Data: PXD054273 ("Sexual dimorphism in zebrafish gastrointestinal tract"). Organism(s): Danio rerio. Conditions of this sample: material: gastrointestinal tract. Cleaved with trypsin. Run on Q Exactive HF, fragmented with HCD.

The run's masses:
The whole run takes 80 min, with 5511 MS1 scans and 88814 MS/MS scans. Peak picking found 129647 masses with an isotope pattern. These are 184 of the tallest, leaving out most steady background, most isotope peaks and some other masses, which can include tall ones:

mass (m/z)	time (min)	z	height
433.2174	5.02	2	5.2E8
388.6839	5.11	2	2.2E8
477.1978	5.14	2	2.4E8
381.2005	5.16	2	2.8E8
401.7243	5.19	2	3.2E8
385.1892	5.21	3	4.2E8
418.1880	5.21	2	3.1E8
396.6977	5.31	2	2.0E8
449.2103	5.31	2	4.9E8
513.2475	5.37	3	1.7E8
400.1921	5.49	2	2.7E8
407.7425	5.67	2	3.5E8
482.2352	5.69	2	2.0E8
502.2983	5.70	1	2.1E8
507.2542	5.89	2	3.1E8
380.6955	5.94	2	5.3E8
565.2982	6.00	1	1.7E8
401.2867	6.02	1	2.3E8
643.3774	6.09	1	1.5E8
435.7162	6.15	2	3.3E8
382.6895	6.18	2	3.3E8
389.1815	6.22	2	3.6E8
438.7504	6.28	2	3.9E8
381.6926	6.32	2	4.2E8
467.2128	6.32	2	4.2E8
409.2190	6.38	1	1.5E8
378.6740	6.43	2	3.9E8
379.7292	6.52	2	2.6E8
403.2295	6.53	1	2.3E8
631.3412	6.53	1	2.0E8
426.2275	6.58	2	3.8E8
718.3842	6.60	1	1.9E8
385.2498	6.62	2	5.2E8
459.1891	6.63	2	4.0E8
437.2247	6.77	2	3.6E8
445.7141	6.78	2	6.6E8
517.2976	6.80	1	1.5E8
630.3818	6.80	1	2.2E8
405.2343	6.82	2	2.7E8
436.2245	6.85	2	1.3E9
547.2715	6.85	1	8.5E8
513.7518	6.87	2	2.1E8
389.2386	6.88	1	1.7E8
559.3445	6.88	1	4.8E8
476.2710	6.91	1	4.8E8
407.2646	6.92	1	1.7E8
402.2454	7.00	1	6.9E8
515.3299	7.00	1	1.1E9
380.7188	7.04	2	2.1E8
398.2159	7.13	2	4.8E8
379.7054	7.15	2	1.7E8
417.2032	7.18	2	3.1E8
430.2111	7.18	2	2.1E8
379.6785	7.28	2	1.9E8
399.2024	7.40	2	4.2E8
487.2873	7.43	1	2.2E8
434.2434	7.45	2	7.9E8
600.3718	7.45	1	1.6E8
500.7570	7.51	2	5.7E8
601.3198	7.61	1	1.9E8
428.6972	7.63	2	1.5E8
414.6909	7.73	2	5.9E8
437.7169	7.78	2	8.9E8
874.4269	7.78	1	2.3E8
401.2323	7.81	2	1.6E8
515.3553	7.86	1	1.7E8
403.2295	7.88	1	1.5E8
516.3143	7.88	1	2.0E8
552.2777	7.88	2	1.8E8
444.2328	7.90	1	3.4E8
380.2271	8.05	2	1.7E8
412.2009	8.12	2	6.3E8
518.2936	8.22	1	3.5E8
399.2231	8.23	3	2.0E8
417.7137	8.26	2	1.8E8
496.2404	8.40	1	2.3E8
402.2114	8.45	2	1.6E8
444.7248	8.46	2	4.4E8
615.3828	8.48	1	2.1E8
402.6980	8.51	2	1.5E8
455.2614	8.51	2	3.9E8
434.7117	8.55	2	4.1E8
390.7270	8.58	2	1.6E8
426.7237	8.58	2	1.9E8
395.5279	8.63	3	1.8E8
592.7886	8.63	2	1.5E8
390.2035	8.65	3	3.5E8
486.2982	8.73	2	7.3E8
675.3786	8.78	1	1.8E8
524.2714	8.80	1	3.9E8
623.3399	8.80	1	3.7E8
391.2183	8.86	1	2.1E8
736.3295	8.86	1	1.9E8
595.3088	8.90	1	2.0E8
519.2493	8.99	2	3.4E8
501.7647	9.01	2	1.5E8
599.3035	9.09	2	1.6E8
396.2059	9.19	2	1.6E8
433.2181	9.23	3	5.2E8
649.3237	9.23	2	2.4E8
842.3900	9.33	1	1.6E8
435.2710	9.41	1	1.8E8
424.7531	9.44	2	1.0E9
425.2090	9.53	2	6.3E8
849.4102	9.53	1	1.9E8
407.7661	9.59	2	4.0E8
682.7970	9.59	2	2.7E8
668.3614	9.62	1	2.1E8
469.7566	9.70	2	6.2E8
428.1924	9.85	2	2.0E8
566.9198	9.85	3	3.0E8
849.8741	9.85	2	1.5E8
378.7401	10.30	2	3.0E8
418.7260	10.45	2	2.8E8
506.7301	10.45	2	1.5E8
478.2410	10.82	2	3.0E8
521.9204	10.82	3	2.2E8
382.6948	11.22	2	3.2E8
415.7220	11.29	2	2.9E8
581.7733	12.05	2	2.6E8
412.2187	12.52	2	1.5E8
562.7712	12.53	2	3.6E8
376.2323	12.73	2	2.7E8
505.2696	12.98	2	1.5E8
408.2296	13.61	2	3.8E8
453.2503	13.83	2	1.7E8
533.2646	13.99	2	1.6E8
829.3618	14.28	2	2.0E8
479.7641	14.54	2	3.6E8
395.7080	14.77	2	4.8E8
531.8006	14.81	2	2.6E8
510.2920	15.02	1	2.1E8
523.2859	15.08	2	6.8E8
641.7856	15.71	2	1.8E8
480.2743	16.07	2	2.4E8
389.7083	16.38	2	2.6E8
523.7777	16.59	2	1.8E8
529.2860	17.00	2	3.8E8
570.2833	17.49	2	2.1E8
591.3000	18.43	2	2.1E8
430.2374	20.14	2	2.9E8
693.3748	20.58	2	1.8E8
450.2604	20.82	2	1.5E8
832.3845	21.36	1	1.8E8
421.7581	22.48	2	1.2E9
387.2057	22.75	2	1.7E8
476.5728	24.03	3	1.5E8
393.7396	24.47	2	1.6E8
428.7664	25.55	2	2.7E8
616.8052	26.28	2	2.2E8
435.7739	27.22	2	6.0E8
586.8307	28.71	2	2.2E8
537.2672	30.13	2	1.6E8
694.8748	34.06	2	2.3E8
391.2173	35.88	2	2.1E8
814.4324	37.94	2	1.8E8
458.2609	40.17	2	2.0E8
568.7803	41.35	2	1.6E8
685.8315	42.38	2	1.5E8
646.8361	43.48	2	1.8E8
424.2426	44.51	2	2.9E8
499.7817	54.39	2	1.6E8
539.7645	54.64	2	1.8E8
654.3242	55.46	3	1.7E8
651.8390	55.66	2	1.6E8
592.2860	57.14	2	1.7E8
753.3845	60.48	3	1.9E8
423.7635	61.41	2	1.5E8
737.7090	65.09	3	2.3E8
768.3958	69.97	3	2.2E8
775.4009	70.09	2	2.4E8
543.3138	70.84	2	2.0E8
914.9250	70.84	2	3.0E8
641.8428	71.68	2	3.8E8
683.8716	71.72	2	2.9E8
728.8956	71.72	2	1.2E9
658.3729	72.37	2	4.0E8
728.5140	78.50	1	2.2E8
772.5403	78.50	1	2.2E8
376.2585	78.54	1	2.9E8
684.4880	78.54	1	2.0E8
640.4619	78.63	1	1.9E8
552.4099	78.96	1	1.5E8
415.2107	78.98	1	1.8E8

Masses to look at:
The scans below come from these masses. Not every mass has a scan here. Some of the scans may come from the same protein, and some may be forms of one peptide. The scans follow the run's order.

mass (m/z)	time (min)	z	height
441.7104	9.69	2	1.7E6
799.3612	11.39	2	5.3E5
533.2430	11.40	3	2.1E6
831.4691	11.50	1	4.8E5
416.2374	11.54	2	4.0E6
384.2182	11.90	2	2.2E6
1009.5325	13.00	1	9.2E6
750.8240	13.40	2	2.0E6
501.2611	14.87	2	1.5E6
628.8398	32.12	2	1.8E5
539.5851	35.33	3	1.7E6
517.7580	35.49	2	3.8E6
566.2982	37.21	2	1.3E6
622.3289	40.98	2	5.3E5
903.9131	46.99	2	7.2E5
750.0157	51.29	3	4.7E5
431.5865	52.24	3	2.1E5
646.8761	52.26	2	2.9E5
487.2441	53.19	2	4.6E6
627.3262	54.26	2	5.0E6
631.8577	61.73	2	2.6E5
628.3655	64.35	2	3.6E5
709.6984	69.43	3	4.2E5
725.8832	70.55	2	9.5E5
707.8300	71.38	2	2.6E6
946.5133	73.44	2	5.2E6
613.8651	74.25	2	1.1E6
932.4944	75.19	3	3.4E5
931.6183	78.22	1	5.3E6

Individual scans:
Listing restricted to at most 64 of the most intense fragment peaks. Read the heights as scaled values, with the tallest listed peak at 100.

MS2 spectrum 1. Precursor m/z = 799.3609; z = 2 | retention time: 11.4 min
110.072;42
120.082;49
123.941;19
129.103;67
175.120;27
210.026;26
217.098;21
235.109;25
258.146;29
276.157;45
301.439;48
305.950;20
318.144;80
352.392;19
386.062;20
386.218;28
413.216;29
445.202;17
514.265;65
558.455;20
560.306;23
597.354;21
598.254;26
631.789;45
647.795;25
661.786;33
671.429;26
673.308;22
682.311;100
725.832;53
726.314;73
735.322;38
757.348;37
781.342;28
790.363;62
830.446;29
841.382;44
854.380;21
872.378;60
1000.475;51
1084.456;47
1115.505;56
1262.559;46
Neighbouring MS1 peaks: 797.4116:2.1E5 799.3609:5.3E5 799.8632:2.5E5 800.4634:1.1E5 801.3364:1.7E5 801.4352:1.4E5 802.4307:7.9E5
Candidate: FSTFDKDQDTHEK (prob. 0.99)
Annotated peaks:
276.157 y2+
413.216 y3+
514.265 y4+
757.348 y6+
872.378 y7+
1000.475 y8+
1115.505 y9+
1262.559 y10+
631.789 y10++
682.311 y11++
725.832 y12++
235.109 b2+
598.254 b5+
841.382 b7+
1084.456 b9+
661.786 b11++
726.314 b12++
129.103 y1-H2O+
258.146 y2-H2O+
854.380 y7-H2O+
673.308 y11-H2O++
217.098 b2-H2O+
318.144 b3-H2O+
790.363 p-H2O++
110.072 Imm-H
120.082 Imm-F

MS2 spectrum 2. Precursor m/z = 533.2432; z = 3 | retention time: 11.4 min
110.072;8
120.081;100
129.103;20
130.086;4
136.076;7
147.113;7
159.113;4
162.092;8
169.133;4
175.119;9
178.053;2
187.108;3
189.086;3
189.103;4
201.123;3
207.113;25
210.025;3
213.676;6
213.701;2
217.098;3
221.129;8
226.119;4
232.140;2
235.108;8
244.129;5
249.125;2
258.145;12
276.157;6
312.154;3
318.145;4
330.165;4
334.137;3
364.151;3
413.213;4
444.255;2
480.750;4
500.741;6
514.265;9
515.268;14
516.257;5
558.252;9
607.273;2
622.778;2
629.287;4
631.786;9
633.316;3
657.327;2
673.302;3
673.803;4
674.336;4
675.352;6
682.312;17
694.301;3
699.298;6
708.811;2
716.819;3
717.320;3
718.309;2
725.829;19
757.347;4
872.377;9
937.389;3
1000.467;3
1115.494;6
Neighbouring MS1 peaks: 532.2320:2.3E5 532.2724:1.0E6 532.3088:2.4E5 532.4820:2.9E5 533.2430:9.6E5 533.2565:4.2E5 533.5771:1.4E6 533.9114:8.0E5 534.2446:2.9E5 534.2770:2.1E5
The same neutral mass as scan 1, in a different charge state and at about the same time. Recurring here: scan 1's y4+, y6+, y7+, y8+, y9+, y10++, y11++ and y12++.
Candidate: FSTFDKDQDTHEK (prob. 0.99)
Annotated peaks:
147.113 y1+
276.157 y2+
413.213 y3+
207.113 y3++
514.265 y4+
629.287 y5+
757.347 y6+
872.377 y7+
1000.467 y8+
500.741 y8++
1115.494 y9+
558.252 y9++
631.786 y10++
682.312 y11++
725.829 y12++
235.108 b2+
129.103 y1-H2O+
130.086 y1-NH3+
258.145 y2-H2O+
249.125 y4-NH3++
622.778 y10-H2O++
673.302 y11-H2O++
673.803 y11-NH3++
716.819 y12-H2O++
717.320 y12-NH3++
217.098 b2-H2O+
318.145 b3-H2O+
189.086 internal-ST
244.129 internal-DK
364.151 internal-TFD
110.072 Imm-H
120.081 Imm-F

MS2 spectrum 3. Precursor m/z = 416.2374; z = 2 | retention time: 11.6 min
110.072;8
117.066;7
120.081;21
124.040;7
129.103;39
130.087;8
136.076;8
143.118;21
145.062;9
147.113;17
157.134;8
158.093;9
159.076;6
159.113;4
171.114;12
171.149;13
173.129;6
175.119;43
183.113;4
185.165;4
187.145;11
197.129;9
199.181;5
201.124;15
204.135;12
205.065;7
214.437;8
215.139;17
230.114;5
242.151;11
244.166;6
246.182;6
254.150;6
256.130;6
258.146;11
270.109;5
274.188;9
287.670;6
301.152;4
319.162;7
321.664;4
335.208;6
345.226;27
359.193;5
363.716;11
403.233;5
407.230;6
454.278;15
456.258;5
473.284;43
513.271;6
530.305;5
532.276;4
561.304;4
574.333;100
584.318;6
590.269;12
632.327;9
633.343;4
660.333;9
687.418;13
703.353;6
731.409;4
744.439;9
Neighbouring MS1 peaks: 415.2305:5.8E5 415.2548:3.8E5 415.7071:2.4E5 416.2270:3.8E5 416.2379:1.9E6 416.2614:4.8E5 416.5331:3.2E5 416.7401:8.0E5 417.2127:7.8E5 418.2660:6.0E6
Candidate: SGLTQAVR (prob. 0.99)
Annotated peaks:
175.119 y1+
274.188 y2+
345.226 y3+
473.284 y4+
574.333 y5+
287.670 y5++
687.418 y6+
744.439 y7+
145.062 b2+
258.146 b3+
359.193 b4+
158.093 y1-NH3+
456.258 y4-NH3+
335.208 y6-H2O++
363.716 y7-H2O++
117.066 a2+
407.230 p-H2O++
143.118 internal-GL-CO
171.114 internal-GL
187.145 internal-LT-CO
197.129 internal-LT-H2O
215.139 internal-LT
230.114 internal-TQ
301.152 internal-TQA

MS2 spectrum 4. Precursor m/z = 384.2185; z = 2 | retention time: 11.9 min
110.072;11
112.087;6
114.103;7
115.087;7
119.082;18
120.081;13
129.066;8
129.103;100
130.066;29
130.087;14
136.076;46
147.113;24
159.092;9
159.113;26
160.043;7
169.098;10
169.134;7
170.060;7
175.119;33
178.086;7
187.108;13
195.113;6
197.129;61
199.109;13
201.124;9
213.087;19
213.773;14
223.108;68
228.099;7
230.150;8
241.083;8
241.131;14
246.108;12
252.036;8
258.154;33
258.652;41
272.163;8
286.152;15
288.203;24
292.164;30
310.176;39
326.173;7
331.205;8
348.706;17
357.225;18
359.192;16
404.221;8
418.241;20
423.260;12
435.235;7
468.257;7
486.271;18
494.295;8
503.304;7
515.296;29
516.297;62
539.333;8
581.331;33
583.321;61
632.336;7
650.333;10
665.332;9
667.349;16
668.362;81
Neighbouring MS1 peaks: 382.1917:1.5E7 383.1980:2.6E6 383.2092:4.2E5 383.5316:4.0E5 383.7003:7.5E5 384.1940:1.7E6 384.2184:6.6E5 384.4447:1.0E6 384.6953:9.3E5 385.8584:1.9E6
Candidate: VSSALYK (prob. 0.99)
Annotated peaks:
147.113 y1+
310.176 y2+
423.260 y3+
494.295 y4+
581.331 y5+
668.362 y6+
187.108 b2+
129.103 y1-H2O+
130.087 y1-NH3+
292.164 y2-H2O+
326.173 y6-NH3++
169.098 b2-H2O+
159.113 a2+
228.099 internal-SSA-H2O
246.108 internal-SSA
272.163 internal-SAL
359.192 internal-SSAL
136.076 Imm-Y

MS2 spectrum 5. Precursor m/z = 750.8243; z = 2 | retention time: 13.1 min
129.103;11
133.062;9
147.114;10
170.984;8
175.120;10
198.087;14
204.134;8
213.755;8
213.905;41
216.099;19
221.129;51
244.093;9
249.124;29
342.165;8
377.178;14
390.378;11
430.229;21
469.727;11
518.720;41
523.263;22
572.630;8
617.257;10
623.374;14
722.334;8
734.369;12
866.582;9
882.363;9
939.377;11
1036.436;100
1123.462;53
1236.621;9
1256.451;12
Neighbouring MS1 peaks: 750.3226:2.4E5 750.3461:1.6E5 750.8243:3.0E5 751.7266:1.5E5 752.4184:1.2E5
Candidate: TFQSPGC[Carbamidomethyl]QTTC[Carbamidomethyl]GR at M+1 (prob. 0.99)
Annotated peaks:
175.120 y1+
722.334 y6+
882.363 y7+
939.377 y8+
1036.436 y9+
518.720 y9++
1123.462 y10+
249.124 b2+
377.178 b3+
617.257 y11-H2O++
221.129 a2+
198.087 internal-QS-H2O
216.099 internal-QS

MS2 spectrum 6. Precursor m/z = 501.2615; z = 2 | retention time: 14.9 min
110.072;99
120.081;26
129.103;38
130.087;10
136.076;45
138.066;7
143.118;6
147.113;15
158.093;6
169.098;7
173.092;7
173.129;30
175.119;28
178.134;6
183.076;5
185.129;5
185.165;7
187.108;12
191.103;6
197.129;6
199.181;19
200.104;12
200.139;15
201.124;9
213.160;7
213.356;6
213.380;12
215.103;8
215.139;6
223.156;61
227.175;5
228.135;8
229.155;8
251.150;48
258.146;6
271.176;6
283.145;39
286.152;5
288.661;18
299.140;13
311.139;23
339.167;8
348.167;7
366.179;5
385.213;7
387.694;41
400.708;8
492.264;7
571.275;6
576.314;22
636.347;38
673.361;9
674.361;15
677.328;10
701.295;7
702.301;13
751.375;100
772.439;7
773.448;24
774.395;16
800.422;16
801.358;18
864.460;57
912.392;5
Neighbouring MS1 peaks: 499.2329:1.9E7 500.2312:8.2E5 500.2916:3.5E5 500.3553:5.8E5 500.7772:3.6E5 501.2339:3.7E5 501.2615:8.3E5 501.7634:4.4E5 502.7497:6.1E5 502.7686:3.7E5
Candidate: HLDSFVQR (prob. 0.99)
Annotated peaks:
175.119 y1+
636.347 y5+
751.375 y6+
864.460 y7+
251.150 b2+
366.179 b3+
158.093 y1-NH3+
286.152 y2-NH3+
348.167 b3-H2O+
223.156 a2+
200.139 internal-VQ-CO
228.135 internal-VQ
110.072 Imm-H
120.081 Imm-F

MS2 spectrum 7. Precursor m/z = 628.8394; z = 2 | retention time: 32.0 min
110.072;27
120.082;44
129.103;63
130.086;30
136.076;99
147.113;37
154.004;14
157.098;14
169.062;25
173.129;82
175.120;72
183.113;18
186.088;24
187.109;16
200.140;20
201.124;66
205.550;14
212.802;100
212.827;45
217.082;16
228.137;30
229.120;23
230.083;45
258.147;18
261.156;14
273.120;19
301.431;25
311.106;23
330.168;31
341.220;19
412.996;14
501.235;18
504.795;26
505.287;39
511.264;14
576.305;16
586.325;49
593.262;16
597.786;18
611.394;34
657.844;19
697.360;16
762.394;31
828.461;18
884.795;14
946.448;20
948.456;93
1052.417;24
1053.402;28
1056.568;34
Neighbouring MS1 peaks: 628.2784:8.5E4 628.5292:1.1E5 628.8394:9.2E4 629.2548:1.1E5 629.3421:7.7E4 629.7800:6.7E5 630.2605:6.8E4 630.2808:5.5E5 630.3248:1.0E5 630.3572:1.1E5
Candidate: TVEVLEPEVNK (prob. 0.90)
Annotated peaks:
147.113 y1+
261.156 y2+
586.325 y5+
828.461 y7+
1056.568 y9+
201.124 b2+
330.168 b3+
129.103 y1-H2O+
130.086 y1-NH3+
697.360 y6-H2O+
183.113 b2-H2O+
173.129 a2+

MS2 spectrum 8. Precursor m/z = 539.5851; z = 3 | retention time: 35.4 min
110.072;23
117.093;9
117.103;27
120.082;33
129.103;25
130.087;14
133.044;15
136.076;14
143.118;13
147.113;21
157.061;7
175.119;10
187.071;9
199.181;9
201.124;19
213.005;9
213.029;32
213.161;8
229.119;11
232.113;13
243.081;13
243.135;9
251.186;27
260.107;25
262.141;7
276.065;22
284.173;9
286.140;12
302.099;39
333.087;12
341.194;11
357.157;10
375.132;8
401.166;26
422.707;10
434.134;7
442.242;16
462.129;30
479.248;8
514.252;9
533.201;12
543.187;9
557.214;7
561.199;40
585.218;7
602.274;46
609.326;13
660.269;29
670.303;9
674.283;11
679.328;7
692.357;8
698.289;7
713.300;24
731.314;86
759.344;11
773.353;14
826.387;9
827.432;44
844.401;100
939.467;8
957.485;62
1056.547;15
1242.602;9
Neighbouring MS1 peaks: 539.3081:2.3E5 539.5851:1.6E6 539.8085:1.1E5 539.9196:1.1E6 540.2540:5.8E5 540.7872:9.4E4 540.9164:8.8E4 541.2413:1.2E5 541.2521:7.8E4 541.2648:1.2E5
Candidate: VC[Carbamidomethyl]DGEVLLEC[Carbamidomethyl]TGHK (prob. 0.99)
Annotated peaks:
147.113 y1+
284.173 y2+
341.194 y3+
442.242 y4+
602.274 y5+
731.314 y6+
844.401 y7+
422.707 y7++
957.485 y8+
479.248 y8++
1056.547 y9+
679.328 y12++
759.344 y13++
260.107 b2+
375.132 b3+
561.199 b5+
660.269 b6+
773.353 b7+
129.103 y1-H2O+
130.087 y1-NH3+
713.300 y6-H2O+
357.157 y6-H2O++
826.387 y7-H2O+
939.467 y8-H2O+
543.187 b5-H2O+
232.113 a2+
533.201 a5+
187.071 internal-GE
201.124 internal-EV-CO
213.161 internal-VL
229.119 internal-EV
243.135 internal-LE
276.065 internal-C[Carbamidomethyl]D
286.140 internal-GEV
302.099 internal-DGE
333.087 internal-C[Carbamidomethyl]DG
401.166 internal-DGEV
462.129 internal-C[Carbamidomethyl]DGE
110.072 Imm-H
133.044 Imm-C(cam)

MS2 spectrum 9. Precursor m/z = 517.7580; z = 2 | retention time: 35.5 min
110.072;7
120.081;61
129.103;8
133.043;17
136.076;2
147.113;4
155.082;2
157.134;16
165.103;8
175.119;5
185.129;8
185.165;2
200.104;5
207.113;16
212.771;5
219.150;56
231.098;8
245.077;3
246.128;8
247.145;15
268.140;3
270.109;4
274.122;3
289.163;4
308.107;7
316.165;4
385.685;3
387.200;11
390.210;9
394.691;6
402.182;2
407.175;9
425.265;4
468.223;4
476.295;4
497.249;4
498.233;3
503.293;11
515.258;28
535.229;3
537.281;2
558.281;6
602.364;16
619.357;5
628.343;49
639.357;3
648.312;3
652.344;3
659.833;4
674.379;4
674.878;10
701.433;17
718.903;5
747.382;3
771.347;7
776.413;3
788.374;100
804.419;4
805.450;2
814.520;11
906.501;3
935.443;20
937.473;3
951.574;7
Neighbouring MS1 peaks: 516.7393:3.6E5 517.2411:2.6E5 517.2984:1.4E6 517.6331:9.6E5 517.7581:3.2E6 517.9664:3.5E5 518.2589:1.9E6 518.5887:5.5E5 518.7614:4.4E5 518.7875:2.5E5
Candidate: VFC[Carbamidomethyl]LQRPD (prob. 0.99)
Annotated peaks:
231.098 y2+
387.200 y3+
515.258 y4+
628.343 y5+
788.374 y6+
394.691 y6++
935.443 y7+
468.223 y7++
247.145 b2+
407.175 b3+
804.419 b6+
497.249 y4-H2O+
498.233 y4-NH3+
771.347 y6-NH3+
385.685 y6-H2O++
219.150 a2+
246.128 internal-C[Carbamidomethyl]L-CO
274.122 internal-C[Carbamidomethyl]L
308.107 internal-FC[Carbamidomethyl]
402.182 internal-C[Carbamidomethyl]LQ
558.281 internal-C[Carbamidomethyl]LQR
120.081 Imm-F
133.043 Imm-C(cam)

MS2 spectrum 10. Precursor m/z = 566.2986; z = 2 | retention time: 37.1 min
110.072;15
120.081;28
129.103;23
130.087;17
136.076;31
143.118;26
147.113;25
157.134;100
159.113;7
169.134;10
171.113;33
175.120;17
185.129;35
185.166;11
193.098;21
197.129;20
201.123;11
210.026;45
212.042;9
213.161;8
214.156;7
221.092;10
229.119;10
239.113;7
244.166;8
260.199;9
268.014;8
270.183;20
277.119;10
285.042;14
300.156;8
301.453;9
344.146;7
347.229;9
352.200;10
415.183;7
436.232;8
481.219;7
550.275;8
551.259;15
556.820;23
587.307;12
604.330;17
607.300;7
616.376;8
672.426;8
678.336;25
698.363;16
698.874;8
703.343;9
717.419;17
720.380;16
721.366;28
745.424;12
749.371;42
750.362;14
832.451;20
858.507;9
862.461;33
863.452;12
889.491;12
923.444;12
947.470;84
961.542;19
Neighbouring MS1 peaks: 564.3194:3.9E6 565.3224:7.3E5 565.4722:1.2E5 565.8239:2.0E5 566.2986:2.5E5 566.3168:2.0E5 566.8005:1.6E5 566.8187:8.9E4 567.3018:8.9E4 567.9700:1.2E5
Candidate: ALDDIQESIK (prob. 0.99)
Annotated peaks:
147.113 y1+
260.199 y2+
347.229 y3+
604.330 y5+
717.419 y6+
832.451 y7+
947.470 y8+
185.129 b2+
300.156 b3+
415.183 b4+
129.103 y1-H2O+
130.087 y1-NH3+
587.307 y5-NH3+
157.134 a2+
344.146 internal-LDD

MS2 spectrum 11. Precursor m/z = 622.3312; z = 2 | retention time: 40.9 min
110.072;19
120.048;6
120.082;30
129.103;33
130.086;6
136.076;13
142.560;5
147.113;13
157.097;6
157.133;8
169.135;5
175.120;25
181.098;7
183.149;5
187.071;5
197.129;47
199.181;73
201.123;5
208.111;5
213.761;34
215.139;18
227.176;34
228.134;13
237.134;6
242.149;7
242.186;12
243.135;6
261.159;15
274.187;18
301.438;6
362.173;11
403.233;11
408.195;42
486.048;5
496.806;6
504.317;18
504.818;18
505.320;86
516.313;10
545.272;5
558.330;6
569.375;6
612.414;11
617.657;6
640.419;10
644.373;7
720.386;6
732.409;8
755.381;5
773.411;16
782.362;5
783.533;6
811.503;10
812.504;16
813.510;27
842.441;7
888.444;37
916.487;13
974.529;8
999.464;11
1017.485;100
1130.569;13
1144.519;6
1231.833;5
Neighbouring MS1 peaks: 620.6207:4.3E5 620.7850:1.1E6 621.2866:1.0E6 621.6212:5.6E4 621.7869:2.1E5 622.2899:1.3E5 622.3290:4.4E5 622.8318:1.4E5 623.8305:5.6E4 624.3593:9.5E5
Candidate: LLEDEQLEVR (prob. 0.99)
Annotated peaks:
175.120 y1+
274.187 y2+
403.233 y3+
516.313 y4+
644.373 y5+
773.411 y6+
888.444 y7+
1017.485 y8+
1130.569 y9+
227.176 b2+
999.464 y8-H2O+
199.181 a2+

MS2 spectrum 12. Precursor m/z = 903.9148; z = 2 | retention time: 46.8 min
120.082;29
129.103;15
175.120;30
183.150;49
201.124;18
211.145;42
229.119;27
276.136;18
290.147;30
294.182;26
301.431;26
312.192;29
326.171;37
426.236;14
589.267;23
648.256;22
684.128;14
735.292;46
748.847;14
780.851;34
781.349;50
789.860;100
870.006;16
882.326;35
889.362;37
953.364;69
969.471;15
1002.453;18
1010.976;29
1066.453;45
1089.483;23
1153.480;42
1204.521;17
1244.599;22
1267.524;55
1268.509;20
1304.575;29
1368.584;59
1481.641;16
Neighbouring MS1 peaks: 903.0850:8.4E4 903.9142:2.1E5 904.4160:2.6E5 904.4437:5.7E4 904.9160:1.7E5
Candidate: LDPLTNSLAM[Oxidation]SGGEDDR (prob. 0.99)
Annotated peaks:
175.120 y1+
290.147 y2+
648.256 y6+
735.292 y7+
882.326 y8+
953.364 y9+
1066.453 y10+
1153.480 y11+
1267.524 y12+
1368.584 y13+
1481.641 y14+
789.860 y15++
229.119 b2+
326.171 b3+
889.362 y9-CH4SO+
1002.453 y10-CH4SO+
1089.483 y11-CH4SO+
1304.575 y13-CH4SO+
780.851 y15-H2O++
781.349 y15-NH3++
201.124 a2+
183.150 internal-PL-CO
211.145 internal-PL
294.182 internal-PLT-H2O
312.192 internal-PLT
426.236 internal-PLTN

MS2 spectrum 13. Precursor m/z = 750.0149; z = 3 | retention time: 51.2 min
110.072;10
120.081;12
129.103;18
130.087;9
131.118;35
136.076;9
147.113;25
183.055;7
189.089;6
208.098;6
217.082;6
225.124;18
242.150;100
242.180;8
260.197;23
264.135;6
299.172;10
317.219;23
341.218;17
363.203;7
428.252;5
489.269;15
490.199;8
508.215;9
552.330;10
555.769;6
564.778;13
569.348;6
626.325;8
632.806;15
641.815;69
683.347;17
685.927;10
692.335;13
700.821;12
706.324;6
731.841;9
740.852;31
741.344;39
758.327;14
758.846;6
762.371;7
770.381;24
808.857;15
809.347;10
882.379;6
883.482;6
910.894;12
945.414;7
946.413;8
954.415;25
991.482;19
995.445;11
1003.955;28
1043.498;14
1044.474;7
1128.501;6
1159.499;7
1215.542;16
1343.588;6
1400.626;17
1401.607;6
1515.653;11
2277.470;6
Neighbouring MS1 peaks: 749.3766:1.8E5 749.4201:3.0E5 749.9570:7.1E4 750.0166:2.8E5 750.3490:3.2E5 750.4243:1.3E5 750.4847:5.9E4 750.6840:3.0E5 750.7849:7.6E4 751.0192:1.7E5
Candidate: LQVSGFTDGGAGDC[Carbamidomethyl]LSGHNDLK (prob. 0.99)
Annotated peaks:
147.113 y1+
260.197 y2+
489.269 y4+
626.325 y5+
683.347 y6+
770.381 y7+
1043.498 y9+
1215.542 y11+
1343.588 y13+
1400.626 y14+
700.821 y14++
1515.653 y15+
758.327 y15++
808.857 y16++
882.379 y17++
910.894 y18++
954.415 y19++
1003.955 y20++
242.150 b2+
341.218 b3+
428.252 b4+
129.103 y1-H2O+
130.087 y1-NH3+
995.445 y20-NH3++
225.124 b2-NH3+
189.089 internal-TD-CO
217.082 internal-TD
110.072 Imm-H
120.081 Imm-F

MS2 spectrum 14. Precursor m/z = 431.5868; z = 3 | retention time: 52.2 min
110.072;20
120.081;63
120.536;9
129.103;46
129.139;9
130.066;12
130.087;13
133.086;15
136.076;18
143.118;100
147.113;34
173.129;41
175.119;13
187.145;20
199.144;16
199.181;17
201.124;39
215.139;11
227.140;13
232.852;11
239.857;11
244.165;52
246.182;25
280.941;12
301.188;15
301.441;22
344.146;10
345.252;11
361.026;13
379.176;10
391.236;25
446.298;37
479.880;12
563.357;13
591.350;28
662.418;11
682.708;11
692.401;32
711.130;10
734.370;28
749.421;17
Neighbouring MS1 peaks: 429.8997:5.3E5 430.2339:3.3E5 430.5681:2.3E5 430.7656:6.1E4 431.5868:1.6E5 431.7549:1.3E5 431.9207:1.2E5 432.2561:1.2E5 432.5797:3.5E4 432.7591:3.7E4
Candidate: KYVLDDLTVVK (prob. 0.99)
Annotated peaks:
147.113 y1+
246.182 y2+
345.252 y3+
173.129 y3++
446.298 y4+
391.236 b3+
734.370 b6+
129.103 y1-H2O+
130.087 y1-NH3+
215.139 y4-NH3++
344.146 internal-LDD
136.076 Imm-Y

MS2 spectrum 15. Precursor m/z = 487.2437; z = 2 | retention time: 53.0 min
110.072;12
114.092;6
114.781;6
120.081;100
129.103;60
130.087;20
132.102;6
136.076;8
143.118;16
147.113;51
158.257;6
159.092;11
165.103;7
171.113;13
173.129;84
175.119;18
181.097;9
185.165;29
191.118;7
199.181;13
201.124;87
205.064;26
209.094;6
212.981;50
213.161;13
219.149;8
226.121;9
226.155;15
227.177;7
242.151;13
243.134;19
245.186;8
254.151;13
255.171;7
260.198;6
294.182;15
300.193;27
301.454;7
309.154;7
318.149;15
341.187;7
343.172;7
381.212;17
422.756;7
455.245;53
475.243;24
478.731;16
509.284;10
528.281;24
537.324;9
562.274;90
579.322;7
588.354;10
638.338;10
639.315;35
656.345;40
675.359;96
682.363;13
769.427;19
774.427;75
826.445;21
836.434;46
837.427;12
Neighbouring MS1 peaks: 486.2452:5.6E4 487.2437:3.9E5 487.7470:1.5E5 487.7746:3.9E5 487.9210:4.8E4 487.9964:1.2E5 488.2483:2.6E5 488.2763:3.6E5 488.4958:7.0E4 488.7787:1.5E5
Candidate: M[Oxidation]GLQFSFK (prob. 0.99)
Annotated peaks:
147.113 y1+
294.182 y2+
381.212 y3+
528.281 y4+
656.345 y5+
769.427 y6+
826.445 y7+
205.064 b2+
318.149 b3+
129.103 y1-H2O+
130.087 y1-NH3+
638.338 y5-H2O+
639.315 y5-NH3+
254.151 b3-CH4SO+
455.245 p-CH4SO++
478.731 p-NH3++
120.081 Imm-F

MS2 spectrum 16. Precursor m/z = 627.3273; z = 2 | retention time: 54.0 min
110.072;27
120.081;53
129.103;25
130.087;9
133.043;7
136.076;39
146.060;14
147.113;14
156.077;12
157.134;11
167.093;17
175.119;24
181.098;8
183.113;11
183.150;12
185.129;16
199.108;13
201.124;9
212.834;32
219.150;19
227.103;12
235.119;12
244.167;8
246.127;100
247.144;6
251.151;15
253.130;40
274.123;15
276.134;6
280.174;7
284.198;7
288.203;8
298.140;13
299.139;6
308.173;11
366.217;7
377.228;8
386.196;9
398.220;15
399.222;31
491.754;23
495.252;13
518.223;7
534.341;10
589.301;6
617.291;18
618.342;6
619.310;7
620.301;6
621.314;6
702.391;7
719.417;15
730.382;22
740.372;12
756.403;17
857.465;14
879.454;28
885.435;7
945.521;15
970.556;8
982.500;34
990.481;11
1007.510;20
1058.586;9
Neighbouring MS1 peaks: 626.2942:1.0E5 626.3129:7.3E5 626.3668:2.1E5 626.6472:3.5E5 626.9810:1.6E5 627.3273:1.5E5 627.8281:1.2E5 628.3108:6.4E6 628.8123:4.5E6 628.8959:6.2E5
Candidate: VFQC[Carbamidomethyl]GQFVIR (prob. 0.99)
Annotated peaks:
175.119 y1+
288.203 y2+
534.341 y4+
719.417 y6+
879.454 y7+
1007.510 y8+
247.144 b2+
702.391 y6-NH3+
990.481 y8-NH3+
219.150 a2+
120.081 Imm-F
133.043 Imm-C(cam)

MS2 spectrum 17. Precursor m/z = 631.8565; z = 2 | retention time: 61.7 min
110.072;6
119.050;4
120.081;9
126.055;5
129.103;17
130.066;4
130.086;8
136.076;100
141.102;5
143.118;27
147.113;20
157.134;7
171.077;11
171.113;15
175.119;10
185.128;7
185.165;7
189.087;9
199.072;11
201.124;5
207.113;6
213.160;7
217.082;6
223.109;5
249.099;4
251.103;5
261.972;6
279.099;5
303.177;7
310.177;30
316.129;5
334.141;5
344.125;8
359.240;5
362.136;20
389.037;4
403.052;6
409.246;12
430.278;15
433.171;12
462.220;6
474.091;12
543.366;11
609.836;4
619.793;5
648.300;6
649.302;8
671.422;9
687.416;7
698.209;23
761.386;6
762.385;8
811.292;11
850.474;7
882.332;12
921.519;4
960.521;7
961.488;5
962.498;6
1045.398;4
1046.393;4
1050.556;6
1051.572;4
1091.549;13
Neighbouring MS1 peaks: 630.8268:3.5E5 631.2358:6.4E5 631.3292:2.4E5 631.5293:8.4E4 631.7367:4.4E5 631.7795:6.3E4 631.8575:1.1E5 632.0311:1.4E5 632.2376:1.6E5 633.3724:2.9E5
Candidate: VLEAYGSLLAAR (prob. 0.99)
Annotated peaks:
175.119 y1+
430.278 y4+
543.366 y5+
687.416 y7+
850.474 y8+
921.519 y9+
1050.556 y10+
213.160 b2+
185.165 a2+
136.076 Imm-Y

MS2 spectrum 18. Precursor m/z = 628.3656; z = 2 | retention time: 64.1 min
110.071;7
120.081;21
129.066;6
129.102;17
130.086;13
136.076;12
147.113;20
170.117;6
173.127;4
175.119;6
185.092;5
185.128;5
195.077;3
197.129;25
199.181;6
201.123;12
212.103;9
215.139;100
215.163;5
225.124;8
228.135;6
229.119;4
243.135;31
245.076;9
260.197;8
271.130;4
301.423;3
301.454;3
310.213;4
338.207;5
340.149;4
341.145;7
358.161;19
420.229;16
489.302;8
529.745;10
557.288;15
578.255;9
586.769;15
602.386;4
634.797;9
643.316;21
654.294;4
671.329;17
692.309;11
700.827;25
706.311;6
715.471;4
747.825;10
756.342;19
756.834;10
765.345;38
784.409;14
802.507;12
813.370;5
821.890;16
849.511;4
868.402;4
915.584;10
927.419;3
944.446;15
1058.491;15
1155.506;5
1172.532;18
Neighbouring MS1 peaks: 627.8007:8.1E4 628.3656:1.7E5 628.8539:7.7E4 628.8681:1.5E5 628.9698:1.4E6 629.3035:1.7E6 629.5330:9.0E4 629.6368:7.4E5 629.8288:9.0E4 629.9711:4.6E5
Candidate: DPQLSLIGATIK (prob. 0.90)
Annotated peaks:
147.113 y1+
260.197 y2+
489.302 y5+
602.386 y6+
715.471 y7+
802.507 y8+
915.584 y9+
341.145 b3+
129.102 y1-H2O+
130.086 y1-NH3+
195.077 b2-H2O+
185.092 a2+
Another precursor seems to contribute: EIIEDLNNC[Carbamidomethyl]LNHC[Carbamidomethyl]IK, charge 3, m/z 628.97; its peaks: b2+ 243.135, y3+ 420.229, y4+ 557.288, y5+ 671.329, y6+ 784.409, y7+ 944.446, y8+ 1058.491, y9+ 1172.532

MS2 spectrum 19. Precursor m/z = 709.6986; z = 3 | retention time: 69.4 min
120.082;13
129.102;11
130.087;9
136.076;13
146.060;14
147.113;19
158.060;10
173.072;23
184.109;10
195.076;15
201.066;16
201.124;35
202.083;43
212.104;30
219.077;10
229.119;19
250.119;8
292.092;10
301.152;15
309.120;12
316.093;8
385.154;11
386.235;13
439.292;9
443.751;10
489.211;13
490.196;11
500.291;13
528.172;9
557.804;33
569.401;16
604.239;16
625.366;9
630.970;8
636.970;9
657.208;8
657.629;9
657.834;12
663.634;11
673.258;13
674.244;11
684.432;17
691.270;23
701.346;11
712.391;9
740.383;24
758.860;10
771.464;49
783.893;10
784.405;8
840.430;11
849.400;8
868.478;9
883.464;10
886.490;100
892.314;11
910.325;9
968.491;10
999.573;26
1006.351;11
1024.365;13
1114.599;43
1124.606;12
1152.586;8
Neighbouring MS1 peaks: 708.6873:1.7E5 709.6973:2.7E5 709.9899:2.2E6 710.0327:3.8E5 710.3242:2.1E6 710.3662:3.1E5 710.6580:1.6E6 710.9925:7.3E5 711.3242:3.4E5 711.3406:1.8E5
Candidate: SNVFINDNVLQAAHDSGVVK (prob. 0.90)
Annotated peaks:
147.113 y1+
883.464 y9+
1124.606 y11+
783.893 y15++
840.430 y16++
202.083 b2+
301.152 b3+
129.102 y1-H2O+
130.087 y1-NH3+
120.082 Imm-F

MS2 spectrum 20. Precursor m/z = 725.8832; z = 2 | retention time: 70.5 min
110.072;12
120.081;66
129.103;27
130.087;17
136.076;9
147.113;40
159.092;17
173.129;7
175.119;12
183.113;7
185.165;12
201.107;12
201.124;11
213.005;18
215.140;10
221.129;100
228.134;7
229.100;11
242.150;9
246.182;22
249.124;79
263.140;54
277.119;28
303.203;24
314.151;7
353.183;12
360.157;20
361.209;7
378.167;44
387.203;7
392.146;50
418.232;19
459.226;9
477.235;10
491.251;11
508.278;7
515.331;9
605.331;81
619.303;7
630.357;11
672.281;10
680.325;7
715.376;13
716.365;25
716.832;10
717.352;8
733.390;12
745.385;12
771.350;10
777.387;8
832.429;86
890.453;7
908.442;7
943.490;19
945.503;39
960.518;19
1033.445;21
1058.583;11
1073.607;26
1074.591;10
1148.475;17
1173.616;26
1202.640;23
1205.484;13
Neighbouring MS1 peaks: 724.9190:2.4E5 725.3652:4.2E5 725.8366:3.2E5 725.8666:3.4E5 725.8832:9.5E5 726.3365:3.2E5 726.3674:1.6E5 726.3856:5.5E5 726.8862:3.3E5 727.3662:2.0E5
Candidate: TFELQVQPFDVK (prob. 0.99)
Annotated peaks:
147.113 y1+
246.182 y2+
361.209 y3+
508.278 y4+
605.331 y5+
733.390 y6+
960.518 y8+
1073.607 y9+
1202.640 y10+
249.124 b2+
378.167 b3+
491.251 b4+
943.490 b8+
129.103 y1-H2O+
130.087 y1-NH3+
715.376 y6-H2O+
716.365 y6-NH3+
360.157 b3-H2O+
221.129 a2+
228.134 internal-QV
242.150 internal-LQ
277.119 internal-FE
459.226 internal-PFDV
120.081 Imm-F

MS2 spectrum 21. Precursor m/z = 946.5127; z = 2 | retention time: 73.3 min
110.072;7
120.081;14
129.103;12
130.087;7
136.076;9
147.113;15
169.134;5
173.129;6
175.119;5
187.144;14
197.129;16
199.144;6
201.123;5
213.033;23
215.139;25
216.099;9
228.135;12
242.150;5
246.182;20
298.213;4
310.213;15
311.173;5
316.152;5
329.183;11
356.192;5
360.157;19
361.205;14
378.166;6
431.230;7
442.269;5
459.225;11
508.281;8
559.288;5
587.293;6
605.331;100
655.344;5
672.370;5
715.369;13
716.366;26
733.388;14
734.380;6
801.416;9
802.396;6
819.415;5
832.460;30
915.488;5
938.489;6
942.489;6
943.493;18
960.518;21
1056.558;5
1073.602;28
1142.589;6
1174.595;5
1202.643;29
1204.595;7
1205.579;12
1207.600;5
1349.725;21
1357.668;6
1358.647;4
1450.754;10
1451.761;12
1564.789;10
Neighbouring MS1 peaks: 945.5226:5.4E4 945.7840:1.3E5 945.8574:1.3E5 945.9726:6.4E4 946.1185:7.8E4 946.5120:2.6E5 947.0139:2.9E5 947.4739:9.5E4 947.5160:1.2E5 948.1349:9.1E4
Relative to scan 20, the neutral mass is about 441.26 Da heavier. Recurring here: scan 20's y2+, y3+, y4+, y5+, y6+, y8+, y9+ and y10+. Moved by the same mass: that scan's b3+ to 819.415 (b7+ here).
Candidate: LTLNTFELQVQPFDVK (prob. 0.99)
Annotated peaks:
147.113 y1+
246.182 y2+
361.205 y3+
508.281 y4+
605.331 y5+
733.388 y6+
832.460 y7+
960.518 y8+
1073.602 y9+
1202.643 y10+
1349.725 y11+
1450.754 y12+
1564.789 y13+
215.139 b2+
442.269 b4+
819.415 b7+
129.103 y1-H2O+
130.087 y1-NH3+
715.369 y6-H2O+
716.366 y6-NH3+
943.493 y8-NH3+
197.129 b2-H2O+
310.213 b3-H2O+
672.370 b6-H2O+
801.416 b7-H2O+
802.396 b7-NH3+
915.488 b8-NH3+
187.144 a2+
216.099 internal-NT
228.135 internal-LN
242.150 internal-LQ
311.173 internal-TLN-H2O
329.183 internal-TLN
356.192 internal-QVQ
360.157 internal-PFD
378.166 internal-TFE
459.225 internal-PFDV
120.081 Imm-F
1451.761 y12+ isotope

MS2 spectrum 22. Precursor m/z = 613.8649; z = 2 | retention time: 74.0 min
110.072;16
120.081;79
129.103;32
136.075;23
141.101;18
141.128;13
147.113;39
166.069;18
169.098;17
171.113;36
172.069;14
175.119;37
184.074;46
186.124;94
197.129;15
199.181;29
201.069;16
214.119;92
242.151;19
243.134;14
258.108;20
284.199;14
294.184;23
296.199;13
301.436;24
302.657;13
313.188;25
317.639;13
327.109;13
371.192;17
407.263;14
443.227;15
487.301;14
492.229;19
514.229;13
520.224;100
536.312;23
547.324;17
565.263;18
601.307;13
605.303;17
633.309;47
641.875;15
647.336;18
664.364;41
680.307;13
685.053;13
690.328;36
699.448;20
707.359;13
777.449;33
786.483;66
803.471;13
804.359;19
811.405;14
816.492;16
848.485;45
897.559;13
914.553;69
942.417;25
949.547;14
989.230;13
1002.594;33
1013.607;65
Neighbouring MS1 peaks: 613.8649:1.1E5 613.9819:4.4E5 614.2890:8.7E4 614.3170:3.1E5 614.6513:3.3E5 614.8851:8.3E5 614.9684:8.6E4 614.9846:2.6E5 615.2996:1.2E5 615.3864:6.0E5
Candidate: NVVQSVLQAIR (prob. 0.99)
Annotated peaks:
175.119 y1+
487.301 y4+
699.448 y6+
786.483 y7+
914.553 y8+
1013.607 y9+
214.119 b2+
313.188 b3+
186.124 a2+

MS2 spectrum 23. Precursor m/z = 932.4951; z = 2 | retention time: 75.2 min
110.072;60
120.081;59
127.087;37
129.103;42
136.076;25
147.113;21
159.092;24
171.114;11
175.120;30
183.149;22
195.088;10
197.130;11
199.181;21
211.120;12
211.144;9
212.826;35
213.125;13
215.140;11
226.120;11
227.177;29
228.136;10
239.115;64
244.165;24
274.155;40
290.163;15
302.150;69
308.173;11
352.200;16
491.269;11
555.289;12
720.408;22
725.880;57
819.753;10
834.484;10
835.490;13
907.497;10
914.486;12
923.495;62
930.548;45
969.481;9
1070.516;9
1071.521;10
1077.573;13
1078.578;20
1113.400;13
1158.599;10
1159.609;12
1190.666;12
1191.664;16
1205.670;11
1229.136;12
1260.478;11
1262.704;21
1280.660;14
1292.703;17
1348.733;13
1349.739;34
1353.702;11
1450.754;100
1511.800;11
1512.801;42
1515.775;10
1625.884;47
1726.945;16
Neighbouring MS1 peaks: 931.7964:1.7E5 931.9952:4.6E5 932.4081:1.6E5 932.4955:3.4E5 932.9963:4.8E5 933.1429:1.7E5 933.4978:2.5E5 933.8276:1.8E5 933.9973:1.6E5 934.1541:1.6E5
Candidate: HTIYSALQDFAQVTLR at M+1 (prob. 0.99)
Annotated peaks:
175.120 y1+
834.484 y7+
1077.573 y9+
1190.666 y10+
1348.733 y12+
1511.800 y13+
239.115 b2+
352.200 b3+
914.486 b8+
211.120 a2+
923.495 p-NH3++
110.072 Imm-H
120.081 Imm-F
136.076 Imm-Y
835.490 y7+ isotope
1078.578 y9+ isotope
1191.664 y10+ isotope
1349.739 y12+ isotope
1512.801 y13+ isotope

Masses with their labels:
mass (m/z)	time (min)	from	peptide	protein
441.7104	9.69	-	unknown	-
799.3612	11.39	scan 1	FSTFDKDQDTHEK	mfap4.5
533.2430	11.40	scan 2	FSTFDKDQDTHEK	mfap4.5
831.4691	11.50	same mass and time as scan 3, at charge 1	SGLTQAVR	smfn
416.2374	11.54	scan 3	SGLTQAVR	smfn
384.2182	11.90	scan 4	VSSALYK	cyfip1
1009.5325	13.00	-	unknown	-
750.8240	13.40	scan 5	TFQSPGC[Carbamidomethyl]QTTC[Carbamidomethyl]GR at M+1	aamp
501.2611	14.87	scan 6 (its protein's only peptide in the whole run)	HLDSFVQR	wu:fi33h01 (rests on one peptide)
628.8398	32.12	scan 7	TVEVLEPEVNK	cyfip1
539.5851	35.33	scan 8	VC[Carbamidomethyl]DGEVLLEC[Carbamidomethyl]TGHK	aamp
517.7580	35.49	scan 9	VFC[Carbamidomethyl]LQRPD	aamp
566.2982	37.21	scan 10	ALDDIQESIK	smfn
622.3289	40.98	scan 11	LLEDEQLEVR	psme4a (or a close relative)
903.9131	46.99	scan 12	LDPLTNSLAM[Oxidation]SGGEDDR	aamp
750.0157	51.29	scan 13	LQVSGFTDGGAGDC[Carbamidomethyl]LSGHNDLK	mfap4.5
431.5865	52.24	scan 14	KYVLDDLTVVK	exoc3
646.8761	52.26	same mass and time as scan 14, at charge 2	KYVLDDLTVVK	exoc3
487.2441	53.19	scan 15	M[Oxidation]GLQFSFK	lamp2
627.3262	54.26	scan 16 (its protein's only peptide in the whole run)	VFQC[Carbamidomethyl]GQFVIR	tomm7 (rests on one peptide)
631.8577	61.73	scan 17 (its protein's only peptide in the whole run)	VLEAYGSLLAAR	elovl1b (rests on one peptide)
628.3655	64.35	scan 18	DPQLSLIGATIK	stam2
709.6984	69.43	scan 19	SNVFINDNVLQAAHDSGVVK	gfus.1
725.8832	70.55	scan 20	TFELQVQPFDVK	lamp2
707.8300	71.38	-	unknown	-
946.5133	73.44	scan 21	LTLNTFELQVQPFDVK	lamp2
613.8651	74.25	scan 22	NVVQSVLQAIR	cyfip1
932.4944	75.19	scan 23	HTIYSALQDFAQVTLR at M+1	cyfip1
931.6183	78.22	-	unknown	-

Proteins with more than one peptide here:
- Scans 1, 2 and 13: 2 peptides of Microfibril-associated glycoprotein 4-like isoform X1 (mfap4.5, A0AC58I5B7). These scans cover residues 151-185 of its 245 residues.
- Scans 3 and 10: 2 peptides of Oligoribonuclease, mitochondrial (smfn, F1QNX9). These scans cover residues 130-137 and 222-231 of its 259 residues.
- Scans 4, 7, 22 and 23: 4 peptides of Cytoplasmic FMR1-interacting protein 1 homolog (cyfip1, Q90YM8). These scans cover residues 111-121, 478-493, 505-515 and 772-778 of its 1253 residues.
- Scans 5, 8, 9 and 12: 4 peptides of Angio-associated migratory cell protein (aamp, Q6NW65). These scans cover residues 90-106, 112-125, 201-213 and 412-419 of its 420 residues.
- Scans 15, 20 and 21: 3 peptides of Lysosomal-associated membrane protein 2 (lamp2, A0A2R8Q0I4). These scans cover residues 180-187 and 288-303 of its 358 residues.